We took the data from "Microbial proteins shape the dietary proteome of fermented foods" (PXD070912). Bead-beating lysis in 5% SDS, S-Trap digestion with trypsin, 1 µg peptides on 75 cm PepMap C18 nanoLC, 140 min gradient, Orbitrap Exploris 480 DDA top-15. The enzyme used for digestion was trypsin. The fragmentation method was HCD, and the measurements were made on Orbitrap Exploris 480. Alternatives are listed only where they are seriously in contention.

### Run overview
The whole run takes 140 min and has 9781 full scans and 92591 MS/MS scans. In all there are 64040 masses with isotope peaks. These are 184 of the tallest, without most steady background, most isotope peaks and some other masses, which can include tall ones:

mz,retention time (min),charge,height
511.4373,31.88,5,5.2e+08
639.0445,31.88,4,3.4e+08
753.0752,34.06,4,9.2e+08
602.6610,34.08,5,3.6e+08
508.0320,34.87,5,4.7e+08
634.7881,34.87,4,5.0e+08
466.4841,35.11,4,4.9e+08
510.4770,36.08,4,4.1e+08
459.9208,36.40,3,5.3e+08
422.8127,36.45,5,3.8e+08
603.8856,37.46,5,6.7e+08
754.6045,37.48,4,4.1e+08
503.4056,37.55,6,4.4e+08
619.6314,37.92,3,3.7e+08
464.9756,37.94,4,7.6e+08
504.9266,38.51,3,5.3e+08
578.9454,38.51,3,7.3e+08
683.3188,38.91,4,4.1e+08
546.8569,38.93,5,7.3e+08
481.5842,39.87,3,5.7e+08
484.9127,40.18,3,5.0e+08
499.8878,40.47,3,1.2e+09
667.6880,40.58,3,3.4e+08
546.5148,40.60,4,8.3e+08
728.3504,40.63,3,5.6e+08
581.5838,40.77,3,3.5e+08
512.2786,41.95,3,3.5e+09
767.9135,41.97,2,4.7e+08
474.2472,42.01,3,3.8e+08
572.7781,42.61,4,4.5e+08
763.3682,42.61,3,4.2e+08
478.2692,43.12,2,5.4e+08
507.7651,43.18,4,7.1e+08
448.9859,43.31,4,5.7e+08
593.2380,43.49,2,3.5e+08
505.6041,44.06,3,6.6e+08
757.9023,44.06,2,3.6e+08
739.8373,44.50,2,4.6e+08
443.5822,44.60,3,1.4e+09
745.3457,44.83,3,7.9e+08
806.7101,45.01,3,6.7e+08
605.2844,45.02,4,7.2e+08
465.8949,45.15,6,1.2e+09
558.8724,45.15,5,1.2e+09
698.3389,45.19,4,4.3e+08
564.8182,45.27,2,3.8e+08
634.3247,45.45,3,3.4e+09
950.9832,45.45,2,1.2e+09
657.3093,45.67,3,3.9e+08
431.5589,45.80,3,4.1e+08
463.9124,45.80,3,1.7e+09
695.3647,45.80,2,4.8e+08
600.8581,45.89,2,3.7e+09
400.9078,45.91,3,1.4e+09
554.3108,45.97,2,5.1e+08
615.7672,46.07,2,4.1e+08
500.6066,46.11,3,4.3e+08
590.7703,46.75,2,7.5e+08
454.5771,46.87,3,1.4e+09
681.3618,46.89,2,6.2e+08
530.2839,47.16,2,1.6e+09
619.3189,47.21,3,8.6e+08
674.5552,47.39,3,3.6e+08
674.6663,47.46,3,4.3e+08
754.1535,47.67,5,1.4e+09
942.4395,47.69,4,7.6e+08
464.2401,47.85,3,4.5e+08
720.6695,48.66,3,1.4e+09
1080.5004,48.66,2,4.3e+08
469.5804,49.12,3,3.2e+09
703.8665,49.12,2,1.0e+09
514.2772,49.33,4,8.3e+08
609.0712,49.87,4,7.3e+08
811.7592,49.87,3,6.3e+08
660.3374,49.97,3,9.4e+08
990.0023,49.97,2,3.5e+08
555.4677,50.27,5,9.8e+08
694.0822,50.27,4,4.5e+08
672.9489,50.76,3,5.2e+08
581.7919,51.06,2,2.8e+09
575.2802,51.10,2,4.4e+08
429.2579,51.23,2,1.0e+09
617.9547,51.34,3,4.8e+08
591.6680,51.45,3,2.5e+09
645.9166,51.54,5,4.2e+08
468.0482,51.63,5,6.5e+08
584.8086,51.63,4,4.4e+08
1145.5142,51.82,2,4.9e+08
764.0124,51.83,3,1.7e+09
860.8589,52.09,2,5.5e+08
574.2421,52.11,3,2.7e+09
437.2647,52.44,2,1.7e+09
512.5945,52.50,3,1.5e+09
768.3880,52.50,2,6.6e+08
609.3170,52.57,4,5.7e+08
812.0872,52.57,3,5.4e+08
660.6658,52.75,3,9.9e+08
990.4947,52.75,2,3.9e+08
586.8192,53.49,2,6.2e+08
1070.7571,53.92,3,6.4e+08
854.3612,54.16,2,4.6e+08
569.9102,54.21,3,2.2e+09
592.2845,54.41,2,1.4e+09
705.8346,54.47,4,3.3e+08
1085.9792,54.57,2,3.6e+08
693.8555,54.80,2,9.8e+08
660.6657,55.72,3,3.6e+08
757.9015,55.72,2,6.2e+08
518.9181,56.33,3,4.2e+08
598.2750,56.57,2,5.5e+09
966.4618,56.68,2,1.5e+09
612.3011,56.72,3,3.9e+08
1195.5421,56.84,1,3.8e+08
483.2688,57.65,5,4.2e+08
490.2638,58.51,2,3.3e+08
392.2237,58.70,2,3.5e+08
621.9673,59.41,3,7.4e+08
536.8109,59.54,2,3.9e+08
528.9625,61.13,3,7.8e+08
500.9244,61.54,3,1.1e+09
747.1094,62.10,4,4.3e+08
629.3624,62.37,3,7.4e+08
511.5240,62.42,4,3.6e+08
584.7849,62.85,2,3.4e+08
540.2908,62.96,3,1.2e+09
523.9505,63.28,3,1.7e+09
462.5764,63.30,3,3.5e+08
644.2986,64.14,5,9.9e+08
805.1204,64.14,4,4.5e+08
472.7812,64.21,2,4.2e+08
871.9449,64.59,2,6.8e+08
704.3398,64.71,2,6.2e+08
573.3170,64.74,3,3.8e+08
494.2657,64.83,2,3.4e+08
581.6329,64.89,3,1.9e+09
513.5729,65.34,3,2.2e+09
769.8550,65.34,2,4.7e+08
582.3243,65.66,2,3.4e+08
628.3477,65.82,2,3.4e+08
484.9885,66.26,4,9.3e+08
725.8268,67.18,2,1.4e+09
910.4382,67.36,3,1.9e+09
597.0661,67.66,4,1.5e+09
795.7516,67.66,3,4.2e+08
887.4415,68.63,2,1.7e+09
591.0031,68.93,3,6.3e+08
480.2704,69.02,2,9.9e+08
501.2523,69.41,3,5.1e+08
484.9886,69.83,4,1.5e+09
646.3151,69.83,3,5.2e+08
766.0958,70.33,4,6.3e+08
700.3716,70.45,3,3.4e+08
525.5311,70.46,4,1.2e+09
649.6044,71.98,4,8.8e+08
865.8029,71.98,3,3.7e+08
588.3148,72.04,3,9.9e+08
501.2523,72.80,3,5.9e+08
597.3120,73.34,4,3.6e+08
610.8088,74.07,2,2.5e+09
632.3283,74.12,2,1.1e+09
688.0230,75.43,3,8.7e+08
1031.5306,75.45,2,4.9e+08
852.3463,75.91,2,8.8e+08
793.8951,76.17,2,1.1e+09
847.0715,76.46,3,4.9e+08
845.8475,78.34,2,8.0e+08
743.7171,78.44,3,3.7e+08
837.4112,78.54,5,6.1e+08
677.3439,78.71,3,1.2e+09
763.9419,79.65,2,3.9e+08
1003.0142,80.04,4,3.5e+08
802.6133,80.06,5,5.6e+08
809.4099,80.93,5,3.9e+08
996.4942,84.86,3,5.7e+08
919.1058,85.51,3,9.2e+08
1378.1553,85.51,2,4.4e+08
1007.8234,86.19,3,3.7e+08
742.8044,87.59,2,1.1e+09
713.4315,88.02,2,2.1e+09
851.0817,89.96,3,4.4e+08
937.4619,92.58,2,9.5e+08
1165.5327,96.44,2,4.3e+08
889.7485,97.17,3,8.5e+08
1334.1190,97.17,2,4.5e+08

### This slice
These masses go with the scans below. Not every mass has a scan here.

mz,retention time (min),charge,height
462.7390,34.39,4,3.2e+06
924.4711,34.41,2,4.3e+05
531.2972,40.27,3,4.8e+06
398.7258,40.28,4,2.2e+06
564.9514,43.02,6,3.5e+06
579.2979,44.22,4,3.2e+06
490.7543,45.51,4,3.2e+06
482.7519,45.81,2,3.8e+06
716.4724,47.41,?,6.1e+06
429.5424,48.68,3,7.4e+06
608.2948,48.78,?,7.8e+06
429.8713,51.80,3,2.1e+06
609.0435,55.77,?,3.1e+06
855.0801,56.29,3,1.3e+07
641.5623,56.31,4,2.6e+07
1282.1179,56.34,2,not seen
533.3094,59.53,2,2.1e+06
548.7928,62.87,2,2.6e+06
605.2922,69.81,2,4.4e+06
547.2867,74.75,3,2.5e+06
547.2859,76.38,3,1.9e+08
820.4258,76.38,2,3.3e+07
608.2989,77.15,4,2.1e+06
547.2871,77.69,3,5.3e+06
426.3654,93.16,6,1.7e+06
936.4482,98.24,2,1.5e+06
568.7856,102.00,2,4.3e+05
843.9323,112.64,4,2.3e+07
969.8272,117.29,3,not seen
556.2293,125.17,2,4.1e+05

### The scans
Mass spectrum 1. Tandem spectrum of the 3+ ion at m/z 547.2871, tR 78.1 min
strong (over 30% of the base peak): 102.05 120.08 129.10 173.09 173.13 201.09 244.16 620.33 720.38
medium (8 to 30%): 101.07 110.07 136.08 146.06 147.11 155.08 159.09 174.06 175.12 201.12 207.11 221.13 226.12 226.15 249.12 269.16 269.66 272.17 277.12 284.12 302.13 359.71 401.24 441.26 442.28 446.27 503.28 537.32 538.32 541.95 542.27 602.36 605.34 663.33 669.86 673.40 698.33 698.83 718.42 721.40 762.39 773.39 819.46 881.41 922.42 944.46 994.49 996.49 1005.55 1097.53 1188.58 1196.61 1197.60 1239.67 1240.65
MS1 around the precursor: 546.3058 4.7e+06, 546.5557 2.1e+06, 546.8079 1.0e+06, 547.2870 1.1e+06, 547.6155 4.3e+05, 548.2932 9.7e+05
Annotation: {"147.11": "y1 +K", "244.16": "y2 +P", "1005.55": "y8", "503.28": "y8^2", "1239.67": "y10 +SF", "620.33": "y10^2", "669.86": "y11^2 +V", "720.38": "y12^2 +T", "201.09": "b2 +AE", "302.13": "b3 +T", "129.10": "y1-H2O", "226.15": "y2-H2O", "284.12": "b3-H2O", "173.09": "a2", "102.05": "immonium E", "120.08": "immonium F", "159.09": "immonium W"}
Match: AETVSFSWNKFVPK
Reliability: 0.90

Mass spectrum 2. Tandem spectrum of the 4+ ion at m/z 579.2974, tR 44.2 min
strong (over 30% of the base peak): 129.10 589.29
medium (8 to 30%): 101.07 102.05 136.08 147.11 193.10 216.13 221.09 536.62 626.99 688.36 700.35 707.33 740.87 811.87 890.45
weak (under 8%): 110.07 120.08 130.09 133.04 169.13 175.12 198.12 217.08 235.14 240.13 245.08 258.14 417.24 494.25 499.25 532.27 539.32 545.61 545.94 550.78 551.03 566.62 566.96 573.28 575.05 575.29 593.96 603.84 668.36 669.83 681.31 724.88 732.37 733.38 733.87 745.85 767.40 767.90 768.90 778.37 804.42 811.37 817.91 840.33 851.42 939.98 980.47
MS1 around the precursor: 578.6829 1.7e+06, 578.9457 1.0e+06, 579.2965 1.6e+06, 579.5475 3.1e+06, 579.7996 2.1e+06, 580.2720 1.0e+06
Annotation: {"147.11": "y1 +K", "417.24": "y4 +AAQ", "532.27": "y5 +D", "589.29": "y6 +G", "688.36": "y7 +V", "851.42": "y8 +Y", "980.47": "y9 +E", "733.38": "y13^2", "768.90": "y14^2 +A", "804.42": "y15^2 +A", "536.62": "y15^3", "890.45": "y17^2 +GD", "593.96": "y17^3", "939.98": "y18^2 +V", "626.99": "y18^3", "700.35": "y20^3 +GY", "216.13": "b2 +SK", "707.33": "b7", "778.37": "b8 +A", "732.37": "b14^2", "129.10": "y1-H2O", "130.09": "y1-NH3", "258.14": "y2-NH3", "724.88": "y13-NH3^2", "198.12": "b2-H2O", "193.10": "internal GY-CO", "221.09": "internal GY", "101.07": "immonium Q", "102.05": "immonium E", "136.08": "immonium Y"}
Match: SKGYVGDAAQKTKEYVGDAAQK
Reliability: 0.99

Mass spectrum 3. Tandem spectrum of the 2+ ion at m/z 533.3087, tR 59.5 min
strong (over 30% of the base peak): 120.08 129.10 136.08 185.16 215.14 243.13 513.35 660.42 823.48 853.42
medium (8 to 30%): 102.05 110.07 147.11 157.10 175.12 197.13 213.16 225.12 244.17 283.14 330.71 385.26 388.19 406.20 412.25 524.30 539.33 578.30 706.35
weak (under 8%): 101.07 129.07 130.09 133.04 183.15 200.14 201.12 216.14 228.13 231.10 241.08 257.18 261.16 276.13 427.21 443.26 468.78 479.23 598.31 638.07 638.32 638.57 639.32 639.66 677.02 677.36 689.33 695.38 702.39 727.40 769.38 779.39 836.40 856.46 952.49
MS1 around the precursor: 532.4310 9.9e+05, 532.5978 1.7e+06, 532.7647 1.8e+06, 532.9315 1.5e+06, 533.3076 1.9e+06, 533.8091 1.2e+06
Annotation: {"147.11": "y1 +K", "513.35": "y4 +PLR", "257.18": "y4^2", "660.42": "y5 +F", "330.71": "y5^2", "823.48": "y6 +Y", "412.25": "y6^2", "468.78": "y7^2 +L", "243.13": "b2 +EL", "406.20": "b3 +Y", "129.10": "y1-H2O", "130.09": "y1-NH3", "225.12": "b2-H2O", "388.19": "b3-H2O", "102.05": "a1", "215.14": "a2", "524.30": "p-H2O^2", "120.08": "immonium F", "136.08": "immonium Y"}
Match: ELYFPLRK
Reliability: 0.99

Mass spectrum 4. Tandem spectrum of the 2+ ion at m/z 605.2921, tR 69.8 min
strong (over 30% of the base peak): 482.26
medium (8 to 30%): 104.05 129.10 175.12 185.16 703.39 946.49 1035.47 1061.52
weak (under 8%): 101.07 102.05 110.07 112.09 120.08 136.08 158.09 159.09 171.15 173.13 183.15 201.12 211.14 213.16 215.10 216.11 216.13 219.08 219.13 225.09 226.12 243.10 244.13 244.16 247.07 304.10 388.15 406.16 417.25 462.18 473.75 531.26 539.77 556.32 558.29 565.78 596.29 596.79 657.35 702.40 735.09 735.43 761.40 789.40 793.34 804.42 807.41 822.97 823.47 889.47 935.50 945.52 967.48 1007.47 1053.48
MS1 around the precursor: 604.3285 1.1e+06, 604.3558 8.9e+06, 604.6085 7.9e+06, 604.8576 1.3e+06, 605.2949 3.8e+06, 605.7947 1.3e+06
Annotation: {"175.12": "y1 +R", "417.25": "y3 +LE", "482.26": "y7^2", "539.77": "y8^2 +D", "247.07": "b2 +MD", "304.10": "b3 +G", "793.34": "b6 +WFR", "1035.47": "b8 +LE", "158.09": "y1-NH3", "556.32": "y4-NH3", "702.40": "y5-H2O", "703.39": "y5-NH3", "889.47": "y6-NH3", "946.49": "y7-NH3", "473.75": "y7-NH3^2", "1061.52": "y8-NH3", "531.26": "y8-NH3^2", "219.08": "a2", "1007.47": "a8", "596.29": "p-H2O^2", "596.79": "p-NH3^2", "102.05": "immonium E", "104.05": "immonium M", "112.09": "immonium R-NH3", "120.08": "immonium F", "159.09": "immonium W"}
Match: MDGWFRLER
Reliability: 0.99

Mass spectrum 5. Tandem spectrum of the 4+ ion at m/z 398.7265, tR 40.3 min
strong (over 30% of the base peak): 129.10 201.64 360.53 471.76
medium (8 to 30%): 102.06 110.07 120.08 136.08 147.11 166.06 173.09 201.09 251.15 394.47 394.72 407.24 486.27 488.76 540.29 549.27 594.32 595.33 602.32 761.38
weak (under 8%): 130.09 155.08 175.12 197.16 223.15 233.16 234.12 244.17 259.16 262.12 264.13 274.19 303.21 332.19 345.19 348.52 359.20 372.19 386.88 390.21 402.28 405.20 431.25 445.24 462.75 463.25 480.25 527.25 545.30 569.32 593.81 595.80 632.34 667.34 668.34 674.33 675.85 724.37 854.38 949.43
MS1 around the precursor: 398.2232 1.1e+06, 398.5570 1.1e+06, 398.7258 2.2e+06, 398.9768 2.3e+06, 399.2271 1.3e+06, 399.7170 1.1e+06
Annotation: {"147.11": "y1 +K", "303.21": "y2 +R", "402.28": "y3 +V", "201.64": "y3^2", "259.16": "y4^2 +D", "632.34": "y5 +D", "761.38": "y6 +E", "445.24": "y7^2 +K", "488.76": "y8^2 +S", "545.30": "y9^2 +L", "602.32": "y10^2 +N", "675.85": "y11^2 +F", "595.80": "b10^2", "129.10": "y1-H2O", "130.09": "y1-NH3", "372.19": "y6-H2O^2", "480.25": "y8-NH3^2", "593.81": "y10-NH3^2", "667.34": "y11-NH3^2", "486.27": "b4-NH3", "394.47": "p-NH3^4", "102.06": "immonium E", "120.08": "immonium F", "394.72": "p-NH3^4 M+1"}
Match: KLFNLSKEDDVRK
Reliability: 0.99

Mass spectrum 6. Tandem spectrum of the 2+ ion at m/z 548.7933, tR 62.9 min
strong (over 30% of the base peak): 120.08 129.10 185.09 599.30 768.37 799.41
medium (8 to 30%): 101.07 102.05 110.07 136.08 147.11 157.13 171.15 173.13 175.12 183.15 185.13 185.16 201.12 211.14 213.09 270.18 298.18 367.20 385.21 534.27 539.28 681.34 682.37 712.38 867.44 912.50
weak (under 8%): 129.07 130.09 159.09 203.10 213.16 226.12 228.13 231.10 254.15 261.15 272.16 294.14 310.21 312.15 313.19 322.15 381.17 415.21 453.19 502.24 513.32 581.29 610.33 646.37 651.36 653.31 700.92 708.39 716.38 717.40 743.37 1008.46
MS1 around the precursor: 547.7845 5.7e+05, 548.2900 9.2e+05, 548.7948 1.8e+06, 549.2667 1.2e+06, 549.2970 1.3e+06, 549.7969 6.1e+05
Annotation: {"147.11": "y1 +K", "415.21": "y3 +HM", "502.24": "y4 +S", "599.30": "y5 +P", "712.38": "y6 +I", "799.41": "y7 +S", "912.50": "y8 +I", "185.09": "b2 +(+42.01)-AA", "298.18": "b3 +I", "385.21": "b4 +S", "682.37": "b7 +IPS", "129.10": "y1-H2O", "130.09": "y1-NH3", "581.29": "y5-H2O", "367.20": "b4-H2O", "270.18": "a3", "157.13": "internal AI-CO", "173.13": "internal IS-CO", "183.15": "internal IP-CO", "185.13": "internal AI", "201.12": "internal IS", "211.14": "internal IP", "254.15": "internal AIS-H2O", "272.16": "internal AIS", "322.15": "internal PSH", "453.19": "internal PSHM", "110.07": "immonium H"}
Match: (+42.01)-AAISIPSHMK
Reliability: 0.99

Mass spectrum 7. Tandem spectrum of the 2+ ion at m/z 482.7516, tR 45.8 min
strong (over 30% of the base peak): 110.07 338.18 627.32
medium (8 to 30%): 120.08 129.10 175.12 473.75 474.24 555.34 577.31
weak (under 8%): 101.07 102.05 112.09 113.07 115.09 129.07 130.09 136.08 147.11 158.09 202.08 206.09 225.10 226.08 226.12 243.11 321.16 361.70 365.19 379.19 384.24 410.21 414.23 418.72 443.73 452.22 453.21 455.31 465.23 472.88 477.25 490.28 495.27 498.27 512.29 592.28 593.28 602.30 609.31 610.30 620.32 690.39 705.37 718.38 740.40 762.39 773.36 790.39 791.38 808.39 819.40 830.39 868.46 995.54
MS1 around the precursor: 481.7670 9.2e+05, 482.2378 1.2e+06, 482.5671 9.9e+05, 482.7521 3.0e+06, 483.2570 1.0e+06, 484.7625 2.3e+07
Annotation: {"175.12": "y1 +R", "338.18": "y2 +Y", "453.21": "y3 +D", "609.31": "y4 +R", "361.70": "y5^2 +L", "418.72": "y6^2 +N", "243.11": "b2 +QN", "512.29": "b4 +LR", "627.32": "b5 +D", "790.39": "b6 +Y", "158.09": "y1-NH3", "321.16": "y2-NH3", "592.28": "y4-NH3", "705.37": "y5-NH3", "819.40": "y6-NH3", "410.21": "y6-NH3^2", "225.10": "b2-H2O", "226.08": "b2-NH3", "495.27": "b4-NH3", "610.30": "b5-NH3", "773.36": "b6-NH3", "101.07": "a1", "762.39": "a6", "473.75": "p-H2O^2", "474.24": "p-NH3^2", "384.24": "internal NLR", "112.09": "immonium R-NH3", "136.08": "immonium Y"}
Match: QNLRDYR
Reliability: 0.99

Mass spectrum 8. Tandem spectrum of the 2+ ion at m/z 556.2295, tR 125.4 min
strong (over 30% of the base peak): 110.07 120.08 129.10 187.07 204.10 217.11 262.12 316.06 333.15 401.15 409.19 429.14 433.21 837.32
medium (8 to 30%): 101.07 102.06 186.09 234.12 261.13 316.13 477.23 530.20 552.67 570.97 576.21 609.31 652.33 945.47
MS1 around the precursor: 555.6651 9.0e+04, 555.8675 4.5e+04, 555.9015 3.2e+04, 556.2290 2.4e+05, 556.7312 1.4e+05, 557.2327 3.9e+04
Annotation: none
Match: no reliable match

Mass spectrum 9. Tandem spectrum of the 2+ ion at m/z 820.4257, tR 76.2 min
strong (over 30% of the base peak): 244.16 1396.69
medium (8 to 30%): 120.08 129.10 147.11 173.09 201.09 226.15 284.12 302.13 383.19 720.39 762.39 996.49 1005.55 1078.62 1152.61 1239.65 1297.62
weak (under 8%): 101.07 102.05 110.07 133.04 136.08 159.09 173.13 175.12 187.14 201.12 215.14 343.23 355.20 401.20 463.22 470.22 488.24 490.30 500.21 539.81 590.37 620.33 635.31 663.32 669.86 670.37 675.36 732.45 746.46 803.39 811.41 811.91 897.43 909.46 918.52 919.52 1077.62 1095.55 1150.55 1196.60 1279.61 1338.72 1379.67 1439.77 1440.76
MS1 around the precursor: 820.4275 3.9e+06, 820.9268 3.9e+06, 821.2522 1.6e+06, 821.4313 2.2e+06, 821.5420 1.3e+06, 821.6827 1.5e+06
The same neutral mass as scan 1, in a different charge state, but 2 min earlier. The peaks in common include scan 1's b3, y1, y2, y8, y10, y10^2, y11^2 and y12^2.
Annotation: {"147.11": "y1 +K", "244.16": "y2 +P", "343.23": "y3 +V", "490.30": "y4 +F", "732.45": "y6 +NK", "918.52": "y7 +W", "1005.55": "y8 +S", "1152.61": "y9 +F", "1239.65": "y10 +S", "620.33": "y10^2", "1338.72": "y11 +V", "669.86": "y11^2", "1439.77": "y12 +T", "720.39": "y12^2", "201.09": "b2 +AE", "302.13": "b3 +T", "401.20": "b4 +V", "488.24": "b5 +S", "1150.55": "b10", "1297.62": "b11 +F", "1396.69": "b12 +V", "129.10": "y1-H2O", "226.15": "y2-H2O", "284.12": "b3-H2O", "383.19": "b4-H2O", "470.22": "b5-H2O", "1279.61": "b11-H2O", "1379.67": "b12-NH3", "173.09": "a2", "811.41": "p-H2O^2", "811.91": "p-NH3^2", "173.13": "internal TV-CO", "201.12": "internal TV", "102.05": "immonium E", "120.08": "immonium F", "159.09": "immonium W", "670.37": "y11^2 M+1", "1440.76": "y12 M+1"}
Match: AETVSFSWNKFVPK
Reliability: 0.99

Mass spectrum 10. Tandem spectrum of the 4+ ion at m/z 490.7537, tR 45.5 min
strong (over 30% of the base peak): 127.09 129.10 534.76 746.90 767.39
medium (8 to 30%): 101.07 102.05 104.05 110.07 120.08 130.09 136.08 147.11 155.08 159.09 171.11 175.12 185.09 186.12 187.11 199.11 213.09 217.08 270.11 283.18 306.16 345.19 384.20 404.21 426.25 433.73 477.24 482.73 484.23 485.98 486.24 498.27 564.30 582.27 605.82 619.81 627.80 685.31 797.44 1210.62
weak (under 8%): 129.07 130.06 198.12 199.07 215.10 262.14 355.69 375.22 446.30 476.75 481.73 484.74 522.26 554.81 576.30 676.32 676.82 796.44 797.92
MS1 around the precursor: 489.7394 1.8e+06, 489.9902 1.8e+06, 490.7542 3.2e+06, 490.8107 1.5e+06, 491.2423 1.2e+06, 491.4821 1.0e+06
Annotation: {"147.11": "y1 +K", "262.14": "y2 +D", "375.22": "y3 +I", "796.44": "y7", "1210.62": "y11", "605.82": "y11^2", "404.21": "y11^3", "746.90": "y14^2 +PGK", "498.27": "y14^3", "564.30": "y16^3 +PT", "155.08": "b2 +GP", "270.11": "b3 +D", "129.10": "y1-H2O", "130.09": "y1-NH3", "127.09": "a2", "283.18": "internal PGK", "101.07": "immonium Q", "104.05": "immonium M", "110.07": "immonium H"}
Match: GPDPTPGKPMSVGQHVIDK
Reliability: 0.99

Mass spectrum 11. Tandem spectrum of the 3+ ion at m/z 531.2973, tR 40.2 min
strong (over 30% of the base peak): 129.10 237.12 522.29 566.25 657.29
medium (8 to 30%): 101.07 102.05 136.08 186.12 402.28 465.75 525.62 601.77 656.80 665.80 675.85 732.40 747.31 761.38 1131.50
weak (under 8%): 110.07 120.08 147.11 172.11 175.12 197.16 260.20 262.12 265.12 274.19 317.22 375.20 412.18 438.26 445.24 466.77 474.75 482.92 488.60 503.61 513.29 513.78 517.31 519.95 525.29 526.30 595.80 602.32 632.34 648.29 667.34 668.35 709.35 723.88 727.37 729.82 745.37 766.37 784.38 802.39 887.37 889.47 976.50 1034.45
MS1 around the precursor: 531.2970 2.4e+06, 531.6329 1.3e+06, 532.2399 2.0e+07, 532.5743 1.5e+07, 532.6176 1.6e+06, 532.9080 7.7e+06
The same neutral mass as scan 5, in a different charge state and at about the same time. Shared peaks include that scan's b10^2, y1, y3, y5, y6, y7^2, y10^2 and y11^2.
Annotation: {"147.11": "y1 +K", "402.28": "y3 +VR", "517.31": "y4 +D", "632.34": "y5 +D", "761.38": "y6 +E", "889.47": "y7 +K", "445.24": "y7^2", "976.50": "y8 +S", "602.32": "y10^2 +NL", "675.85": "y11^2 +F", "732.40": "y12^2 +L", "488.60": "y12^3", "595.80": "b10^2", "129.10": "y1-H2O", "667.34": "y11-NH3^2", "723.88": "y12-NH3^2", "186.12": "b3-H2O^2", "525.29": "p-H2O^3", "525.62": "p-NH3^3", "375.20": "internal LFN", "102.05": "immonium E", "120.08": "immonium F"}
Match: KLFNLSKEDDVRK
Reliability: 0.99

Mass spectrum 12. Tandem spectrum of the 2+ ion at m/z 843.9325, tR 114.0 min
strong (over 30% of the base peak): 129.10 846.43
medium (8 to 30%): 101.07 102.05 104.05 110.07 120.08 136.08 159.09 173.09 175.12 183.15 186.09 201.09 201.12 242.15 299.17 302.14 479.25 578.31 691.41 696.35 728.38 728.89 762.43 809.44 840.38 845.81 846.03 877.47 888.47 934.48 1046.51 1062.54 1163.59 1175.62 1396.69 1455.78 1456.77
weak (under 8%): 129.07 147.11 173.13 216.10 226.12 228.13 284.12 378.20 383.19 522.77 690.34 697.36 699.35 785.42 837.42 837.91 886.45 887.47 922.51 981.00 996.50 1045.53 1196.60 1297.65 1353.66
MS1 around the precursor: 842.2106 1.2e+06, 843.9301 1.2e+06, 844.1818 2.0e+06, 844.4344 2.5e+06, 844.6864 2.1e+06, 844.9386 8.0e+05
Annotation: {"147.11": "y1 +K", "479.25": "y5", "578.31": "y6 +V", "691.41": "y7 +I", "1297.65": "y13", "1396.69": "b13", "129.10": "y1-H2O", "886.45": "y9-NH3", "102.05": "immonium E", "110.07": "immonium H", "120.08": "immonium F"}
Match: LFEGTHVPDIVSTSGK
Reliability: 0.60

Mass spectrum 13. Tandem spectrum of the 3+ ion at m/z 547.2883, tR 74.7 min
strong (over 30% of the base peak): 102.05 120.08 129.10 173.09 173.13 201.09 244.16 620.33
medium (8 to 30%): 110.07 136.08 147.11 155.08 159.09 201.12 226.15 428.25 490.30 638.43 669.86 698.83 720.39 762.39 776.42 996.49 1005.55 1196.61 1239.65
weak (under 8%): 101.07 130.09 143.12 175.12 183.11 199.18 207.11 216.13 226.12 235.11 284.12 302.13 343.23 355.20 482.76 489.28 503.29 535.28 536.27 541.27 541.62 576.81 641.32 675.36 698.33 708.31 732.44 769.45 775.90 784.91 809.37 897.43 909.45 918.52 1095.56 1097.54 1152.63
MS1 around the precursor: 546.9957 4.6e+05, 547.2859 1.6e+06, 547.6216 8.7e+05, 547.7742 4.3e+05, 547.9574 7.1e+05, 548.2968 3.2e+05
The same precursor as scan 1, but 3 min earlier. The peaks in common include that scan's b3, y1, y2, y8, y10, y10^2, y11^2 and y12^2.
Annotation: {"147.11": "y1 +K", "244.16": "y2 +P", "343.23": "y3 +V", "490.30": "y4 +F", "732.44": "y6 +NK", "918.52": "y7 +W", "1005.55": "y8 +S", "1152.63": "y9 +F", "576.81": "y9^2", "1239.65": "y10 +S", "620.33": "y10^2", "669.86": "y11^2 +V", "720.39": "y12^2 +T", "784.91": "y13^2 +E", "201.09": "b2 +AE", "302.13": "b3 +T", "129.10": "y1-H2O", "130.09": "y1-NH3", "226.15": "y2-H2O", "775.90": "y13-H2O^2", "284.12": "b3-H2O", "173.09": "a2", "173.13": "internal TV-CO", "183.11": "internal TV-H2O", "201.12": "internal TV", "207.11": "internal SF-CO", "235.11": "internal SF", "489.28": "internal NKFV", "102.05": "immonium E", "120.08": "immonium F", "159.09": "immonium W"}
Match: AETVSFSWNKFVPK
Reliability: 0.99

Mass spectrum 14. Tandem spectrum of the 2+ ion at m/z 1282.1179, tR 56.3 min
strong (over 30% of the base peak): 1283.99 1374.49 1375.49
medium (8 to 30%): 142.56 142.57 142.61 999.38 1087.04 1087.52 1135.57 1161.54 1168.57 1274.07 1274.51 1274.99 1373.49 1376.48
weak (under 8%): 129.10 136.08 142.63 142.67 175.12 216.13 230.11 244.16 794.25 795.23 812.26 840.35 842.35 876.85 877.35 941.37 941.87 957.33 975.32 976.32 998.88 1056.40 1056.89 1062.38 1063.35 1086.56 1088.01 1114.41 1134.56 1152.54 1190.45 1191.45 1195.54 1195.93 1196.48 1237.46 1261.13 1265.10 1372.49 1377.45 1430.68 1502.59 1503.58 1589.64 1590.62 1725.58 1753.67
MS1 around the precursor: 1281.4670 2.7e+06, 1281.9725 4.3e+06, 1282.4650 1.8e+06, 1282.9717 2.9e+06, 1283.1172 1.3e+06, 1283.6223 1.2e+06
Annotation: {"244.16": "y2 +PK", "1134.56": "y10", "230.11": "b2 +TQ", "129.10": "y1-H2O", "1087.52": "b20-NH3^2", "136.08": "immonium Y"}
Match: TQYPSSGSHDQLKPELSFSTEPK
Reliability: 0.60

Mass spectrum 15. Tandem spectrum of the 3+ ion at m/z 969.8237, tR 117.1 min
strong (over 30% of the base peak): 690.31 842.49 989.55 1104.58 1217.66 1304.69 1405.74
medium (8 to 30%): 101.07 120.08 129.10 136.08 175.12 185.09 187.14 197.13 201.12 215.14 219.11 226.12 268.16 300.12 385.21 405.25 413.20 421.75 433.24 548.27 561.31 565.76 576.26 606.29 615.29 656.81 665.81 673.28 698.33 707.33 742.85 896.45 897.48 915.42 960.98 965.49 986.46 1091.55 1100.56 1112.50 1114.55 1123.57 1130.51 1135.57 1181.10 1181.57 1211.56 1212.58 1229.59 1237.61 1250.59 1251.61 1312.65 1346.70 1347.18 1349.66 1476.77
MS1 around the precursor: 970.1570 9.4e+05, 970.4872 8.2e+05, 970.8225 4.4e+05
Annotation: {"175.12": "y1 +R", "561.31": "y4 +SWL", "842.49": "y7 +PAL", "421.75": "y7^2", "989.55": "y8 +F", "1104.58": "y9 +D", "1217.66": "y10 +L", "1304.69": "y11 +S", "1405.74": "y12 +T", "1476.77": "y13 +A", "185.09": "b2 +SP", "300.12": "b3 +D", "413.20": "b4 +I", "576.26": "b5 +Y", "690.31": "b6 +N", "915.42": "b8 +PQ", "986.46": "b9 +A", "1130.51": "b11 +GS", "1100.56": "y21-H2O^2", "673.28": "b6-NH3", "1112.50": "b11-H2O", "1211.56": "b12-H2O", "385.21": "a4", "548.27": "a5", "201.12": "internal VT", "226.12": "internal PQ", "101.07": "immonium Q", "120.08": "immonium F", "136.08": "immonium Y"}
Match: SPDIYNPQAGSVTTATSLDFPALSWLR
Reliability: 0.98

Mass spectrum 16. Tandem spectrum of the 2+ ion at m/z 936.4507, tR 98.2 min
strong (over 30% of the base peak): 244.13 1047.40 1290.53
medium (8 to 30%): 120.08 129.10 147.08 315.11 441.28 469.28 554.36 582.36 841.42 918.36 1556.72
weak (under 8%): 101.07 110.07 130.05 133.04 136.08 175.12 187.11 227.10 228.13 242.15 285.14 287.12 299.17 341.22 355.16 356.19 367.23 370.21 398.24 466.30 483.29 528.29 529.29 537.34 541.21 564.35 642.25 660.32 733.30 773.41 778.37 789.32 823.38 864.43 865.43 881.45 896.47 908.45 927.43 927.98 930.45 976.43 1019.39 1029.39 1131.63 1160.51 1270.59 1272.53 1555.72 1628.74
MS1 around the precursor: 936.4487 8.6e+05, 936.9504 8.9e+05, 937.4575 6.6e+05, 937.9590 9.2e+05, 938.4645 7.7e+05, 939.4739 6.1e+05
Annotation: {"147.08": "y1 +Q", "244.13": "y2 +P", "976.43": "y8", "1290.53": "y11 +PGC(+57.02)", "242.15": "b3 +GAL", "299.17": "b4 +G", "398.24": "b5 +V", "469.28": "b6 +A", "582.36": "b7 +I", "896.47": "b10 +PGC(+57.02)", "1628.74": "b16", "130.05": "y1-NH3", "227.10": "y2-NH3", "355.16": "y3-H2O", "733.30": "y6-NH3", "1555.72": "y14-H2O", "564.35": "b7-H2O", "101.07": "a2", "441.28": "a6", "554.36": "a7", "228.13": "internal GVA", "315.11": "internal PGC(+57.02)", "341.22": "internal ALGV", "541.21": "internal PGC(+57.02)PE", "120.08": "immonium F", "133.04": "immonium C(cam)"}
Match: GALGVAIPGC(+57.02)PETFEEPQ
Reliability: 0.90

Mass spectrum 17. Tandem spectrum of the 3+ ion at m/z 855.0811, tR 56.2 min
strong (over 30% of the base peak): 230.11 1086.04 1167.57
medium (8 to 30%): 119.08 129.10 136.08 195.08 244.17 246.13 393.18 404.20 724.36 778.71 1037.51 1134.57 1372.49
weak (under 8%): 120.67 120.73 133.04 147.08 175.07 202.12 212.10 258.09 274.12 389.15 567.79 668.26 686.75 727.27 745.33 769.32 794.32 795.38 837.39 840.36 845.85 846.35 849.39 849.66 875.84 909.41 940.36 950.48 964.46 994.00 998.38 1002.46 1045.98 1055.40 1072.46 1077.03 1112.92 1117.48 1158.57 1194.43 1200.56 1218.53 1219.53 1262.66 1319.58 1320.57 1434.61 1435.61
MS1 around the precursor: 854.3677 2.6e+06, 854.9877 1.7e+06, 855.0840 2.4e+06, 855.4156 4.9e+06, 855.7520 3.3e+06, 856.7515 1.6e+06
Annotation: {"244.17": "y2 +PK", "1037.51": "y9", "1134.57": "y10 +P", "567.79": "y10^2", "1262.66": "y11 +K", "950.48": "y17^2", "994.00": "y18^2 +S", "1086.04": "y20^2 +PS", "724.36": "y20^3", "1167.57": "y21^2 +Y", "778.71": "y21^3", "230.11": "b2 +TQ", "393.18": "b3 +Y", "129.10": "y1-H2O", "1077.03": "y20-H2O^2", "212.10": "b2-H2O", "1200.56": "b22-NH3^2", "202.12": "a2", "147.08": "internal SS-CO", "175.07": "internal SS", "136.08": "immonium Y"}
Match: TQYPSSGSHDQLKPELSFSTEPK
Reliability: 0.90
Apparently also in the isolation window: C(+57.02)LDTTDFC(+57.02)YKPC(+57.02)K [z=2] - b2 274.12, b3 389.15, y3 404.20, y7 1002.46, y8 1117.48, y9 1218.53, y10 1319.58, y11 1434.61

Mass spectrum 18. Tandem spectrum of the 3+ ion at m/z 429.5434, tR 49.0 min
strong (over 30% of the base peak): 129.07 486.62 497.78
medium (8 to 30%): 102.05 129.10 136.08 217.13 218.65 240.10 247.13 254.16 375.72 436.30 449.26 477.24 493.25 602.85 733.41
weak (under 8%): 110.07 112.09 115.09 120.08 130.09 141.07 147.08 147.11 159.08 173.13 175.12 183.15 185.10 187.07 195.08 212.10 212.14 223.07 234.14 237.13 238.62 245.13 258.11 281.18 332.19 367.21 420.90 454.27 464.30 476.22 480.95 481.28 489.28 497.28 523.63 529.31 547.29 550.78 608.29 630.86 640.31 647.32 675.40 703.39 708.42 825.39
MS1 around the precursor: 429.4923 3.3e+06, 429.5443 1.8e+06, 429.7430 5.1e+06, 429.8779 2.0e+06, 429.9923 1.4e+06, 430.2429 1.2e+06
Annotation: {"147.11": "y1 +K", "234.14": "y2 +S", "477.24": "y4 +GW", "640.31": "y5 +Y", "825.39": "y7 +NA", "550.78": "y9^2 +FK", "608.29": "y10^2 +D", "187.07": "b2 +AD", "647.32": "b6", "129.10": "y1-H2O", "130.09": "y1-NH3", "159.08": "a2", "120.08": "immonium F", "136.08": "immonium Y"}
Match: ADFKNAYGWSK
Reliability: 0.90

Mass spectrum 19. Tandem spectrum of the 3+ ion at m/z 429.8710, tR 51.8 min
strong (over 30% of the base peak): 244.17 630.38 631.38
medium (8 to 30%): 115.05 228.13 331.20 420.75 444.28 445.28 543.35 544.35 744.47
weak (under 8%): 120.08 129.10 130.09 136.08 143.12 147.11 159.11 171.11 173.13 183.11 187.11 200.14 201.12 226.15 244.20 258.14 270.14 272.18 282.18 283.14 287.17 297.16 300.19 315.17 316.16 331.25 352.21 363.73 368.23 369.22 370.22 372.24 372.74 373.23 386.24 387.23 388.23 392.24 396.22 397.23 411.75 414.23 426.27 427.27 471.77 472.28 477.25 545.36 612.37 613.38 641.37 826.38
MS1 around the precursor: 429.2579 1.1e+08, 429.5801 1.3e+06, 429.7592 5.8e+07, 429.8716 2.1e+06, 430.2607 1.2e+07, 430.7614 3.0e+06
Annotation: {"147.11": "y1 +K", "477.25": "y4 +GWS", "826.38": "y7 +N(+0.98)AY", "129.10": "y1-H2O", "130.09": "y1-NH3", "120.08": "immonium F", "136.08": "immonium Y"}
Match: ADFKN(+0.98)AYGWSK
Reliability: 0.45
Also possible: GKEEFGDGHSPK (confidence 0.10)
More than one sequence is compatible with the scan.

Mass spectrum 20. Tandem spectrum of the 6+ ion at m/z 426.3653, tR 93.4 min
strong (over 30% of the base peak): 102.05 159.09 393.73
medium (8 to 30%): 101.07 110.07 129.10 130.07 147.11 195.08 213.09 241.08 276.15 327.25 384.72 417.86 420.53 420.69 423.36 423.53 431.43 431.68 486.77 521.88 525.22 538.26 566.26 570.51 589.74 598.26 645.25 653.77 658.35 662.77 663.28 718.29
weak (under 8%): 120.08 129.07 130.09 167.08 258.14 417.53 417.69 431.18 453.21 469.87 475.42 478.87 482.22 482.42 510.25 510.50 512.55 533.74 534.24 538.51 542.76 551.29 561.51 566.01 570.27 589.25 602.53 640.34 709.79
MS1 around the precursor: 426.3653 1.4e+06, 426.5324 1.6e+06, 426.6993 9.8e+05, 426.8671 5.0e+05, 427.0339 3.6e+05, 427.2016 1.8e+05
Annotation: none
Match: not identified

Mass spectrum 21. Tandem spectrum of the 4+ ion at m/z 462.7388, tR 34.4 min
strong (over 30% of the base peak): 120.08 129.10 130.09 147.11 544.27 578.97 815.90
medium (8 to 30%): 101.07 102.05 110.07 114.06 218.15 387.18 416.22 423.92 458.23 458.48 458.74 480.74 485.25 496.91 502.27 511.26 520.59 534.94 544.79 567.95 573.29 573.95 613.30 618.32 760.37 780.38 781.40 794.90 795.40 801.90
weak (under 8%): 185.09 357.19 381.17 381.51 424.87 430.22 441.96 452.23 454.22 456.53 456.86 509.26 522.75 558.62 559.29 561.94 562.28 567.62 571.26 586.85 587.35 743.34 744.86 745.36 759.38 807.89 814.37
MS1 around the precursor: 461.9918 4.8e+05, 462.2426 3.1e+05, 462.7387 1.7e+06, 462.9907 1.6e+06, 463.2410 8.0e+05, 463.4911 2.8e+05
Annotation: {"147.11": "y1 +K", "218.15": "y2 +A", "416.22": "y8^2", "480.74": "y9^2 +E", "544.79": "y10^2 +K", "618.32": "y11^2 +F", "578.97": "y15^3", "114.06": "b1 +(+42.01)-A", "357.19": "b3 +SR", "485.25": "b4 +Q", "613.30": "b5 +Q", "760.37": "b6 +F", "509.26": "b8^2 +KE", "430.22": "b10^3 +DR", "744.86": "b12^2 +AE", "496.91": "b12^3", "780.38": "b13^2 +A", "520.59": "b13^3", "815.90": "b14^2 +A", "544.27": "b14^3", "567.95": "b15^3 +A", "129.10": "y1-H2O", "130.09": "y1-NH3", "458.48": "p-NH3^4", "101.07": "immonium Q", "102.05": "immonium E", "120.08": "immonium F", "458.74": "p-NH3^4 M+1", "745.36": "b12^2 M+1"}
Match: (+42.01)-ASRQQFKEDRAEAAAK
Reliability: 0.99

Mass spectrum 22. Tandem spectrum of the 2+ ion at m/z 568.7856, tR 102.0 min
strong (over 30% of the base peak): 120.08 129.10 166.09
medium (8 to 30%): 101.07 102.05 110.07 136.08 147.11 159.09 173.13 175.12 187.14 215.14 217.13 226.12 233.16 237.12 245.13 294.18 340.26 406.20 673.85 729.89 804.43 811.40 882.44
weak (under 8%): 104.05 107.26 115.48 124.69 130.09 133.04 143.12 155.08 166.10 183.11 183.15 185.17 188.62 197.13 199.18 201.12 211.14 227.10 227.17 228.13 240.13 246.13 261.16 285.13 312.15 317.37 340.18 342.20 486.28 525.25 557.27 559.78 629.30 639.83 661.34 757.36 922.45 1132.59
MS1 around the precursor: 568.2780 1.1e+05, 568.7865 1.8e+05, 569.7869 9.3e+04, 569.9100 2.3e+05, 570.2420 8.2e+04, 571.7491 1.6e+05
Annotation: {"166.09": "y1 +F", "237.12": "y2 +A", "922.45": "y9", "215.14": "b2 +TL", "629.30": "b6", "197.13": "b2-H2O", "811.40": "b8-H2O", "882.44": "b9-H2O", "187.14": "a2", "559.78": "p-H2O^2", "340.18": "internal PEL", "102.05": "immonium E", "104.05": "immonium M", "120.08": "immonium F"}
Match: TLMGPELSAAF
Reliability: 0.70

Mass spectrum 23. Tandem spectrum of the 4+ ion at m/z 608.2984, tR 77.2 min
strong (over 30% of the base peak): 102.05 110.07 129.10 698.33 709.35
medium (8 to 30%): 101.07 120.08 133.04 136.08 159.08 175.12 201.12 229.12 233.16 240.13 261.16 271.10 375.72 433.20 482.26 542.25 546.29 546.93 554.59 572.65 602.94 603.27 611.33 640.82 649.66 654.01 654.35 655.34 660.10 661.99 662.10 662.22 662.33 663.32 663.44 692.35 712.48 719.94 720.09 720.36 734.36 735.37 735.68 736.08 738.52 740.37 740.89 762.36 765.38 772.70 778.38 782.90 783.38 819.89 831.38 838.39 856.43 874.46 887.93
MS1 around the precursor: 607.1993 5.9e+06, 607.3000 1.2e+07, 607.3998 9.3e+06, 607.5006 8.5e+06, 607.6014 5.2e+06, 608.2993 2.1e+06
Annotation: {"271.10": "y2 +HD", "542.25": "y5 +GTL", "655.34": "y6 +L", "765.38": "y13^2", "734.36": "y18^3", "772.70": "y19^3 +D", "229.12": "b2 +LD", "831.38": "b13^2", "554.59": "b13^3", "887.93": "b14^2 +I", "720.36": "b18^3", "201.12": "a2", "102.05": "immonium E", "110.07": "immonium H", "120.08": "immonium F", "136.08": "immonium Y"}
Match: LDNKEYHLFRDDDILGTLHD selected as M+1
Reliability: 0.80

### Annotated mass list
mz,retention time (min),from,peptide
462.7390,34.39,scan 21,(+42.01)-ASRQQFKEDRAEAAAK
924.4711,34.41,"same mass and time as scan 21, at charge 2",(+42.01)-ASRQQFKEDRAEAAAK
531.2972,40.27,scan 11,KLFNLSKEDDVRK
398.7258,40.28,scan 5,KLFNLSKEDDVRK
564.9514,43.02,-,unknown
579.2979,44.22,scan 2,SKGYVGDAAQKTKEYVGDAAQK
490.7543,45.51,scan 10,GPDPTPGKPMSVGQHVIDK
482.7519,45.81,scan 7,QNLRDYR
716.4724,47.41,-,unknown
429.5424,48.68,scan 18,ADFKNAYGWSK
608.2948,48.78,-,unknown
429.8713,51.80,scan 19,ADFKN(+0.98)AYGWSK (only a guess)
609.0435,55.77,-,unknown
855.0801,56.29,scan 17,TQYPSSGSHDQLKPELSFSTEPK
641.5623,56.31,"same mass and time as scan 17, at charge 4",TQYPSSGSHDQLKPELSFSTEPK
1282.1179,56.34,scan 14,TQYPSSGSHDQLKPELSFSTEPK (uncertain)
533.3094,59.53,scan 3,ELYFPLRK
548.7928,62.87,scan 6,(+42.01)-AAISIPSHMK
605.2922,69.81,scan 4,MDGWFRLER
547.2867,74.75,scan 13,AETVSFSWNKFVPK
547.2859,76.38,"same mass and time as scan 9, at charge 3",AETVSFSWNKFVPK
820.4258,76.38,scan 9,AETVSFSWNKFVPK
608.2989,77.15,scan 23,LDNKEYHLFRDDDILGTLHD selected as M+1 (uncertain)
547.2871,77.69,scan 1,AETVSFSWNKFVPK
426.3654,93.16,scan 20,unknown
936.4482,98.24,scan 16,GALGVAIPGC(+57.02)PETFEEPQ
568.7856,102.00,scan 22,TLMGPELSAAF (uncertain)
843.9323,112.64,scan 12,LFEGTHVPDIVSTSGK (uncertain)
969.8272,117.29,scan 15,SPDIYNPQAGSVTTATSLDFPALSWLR
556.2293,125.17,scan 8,unknown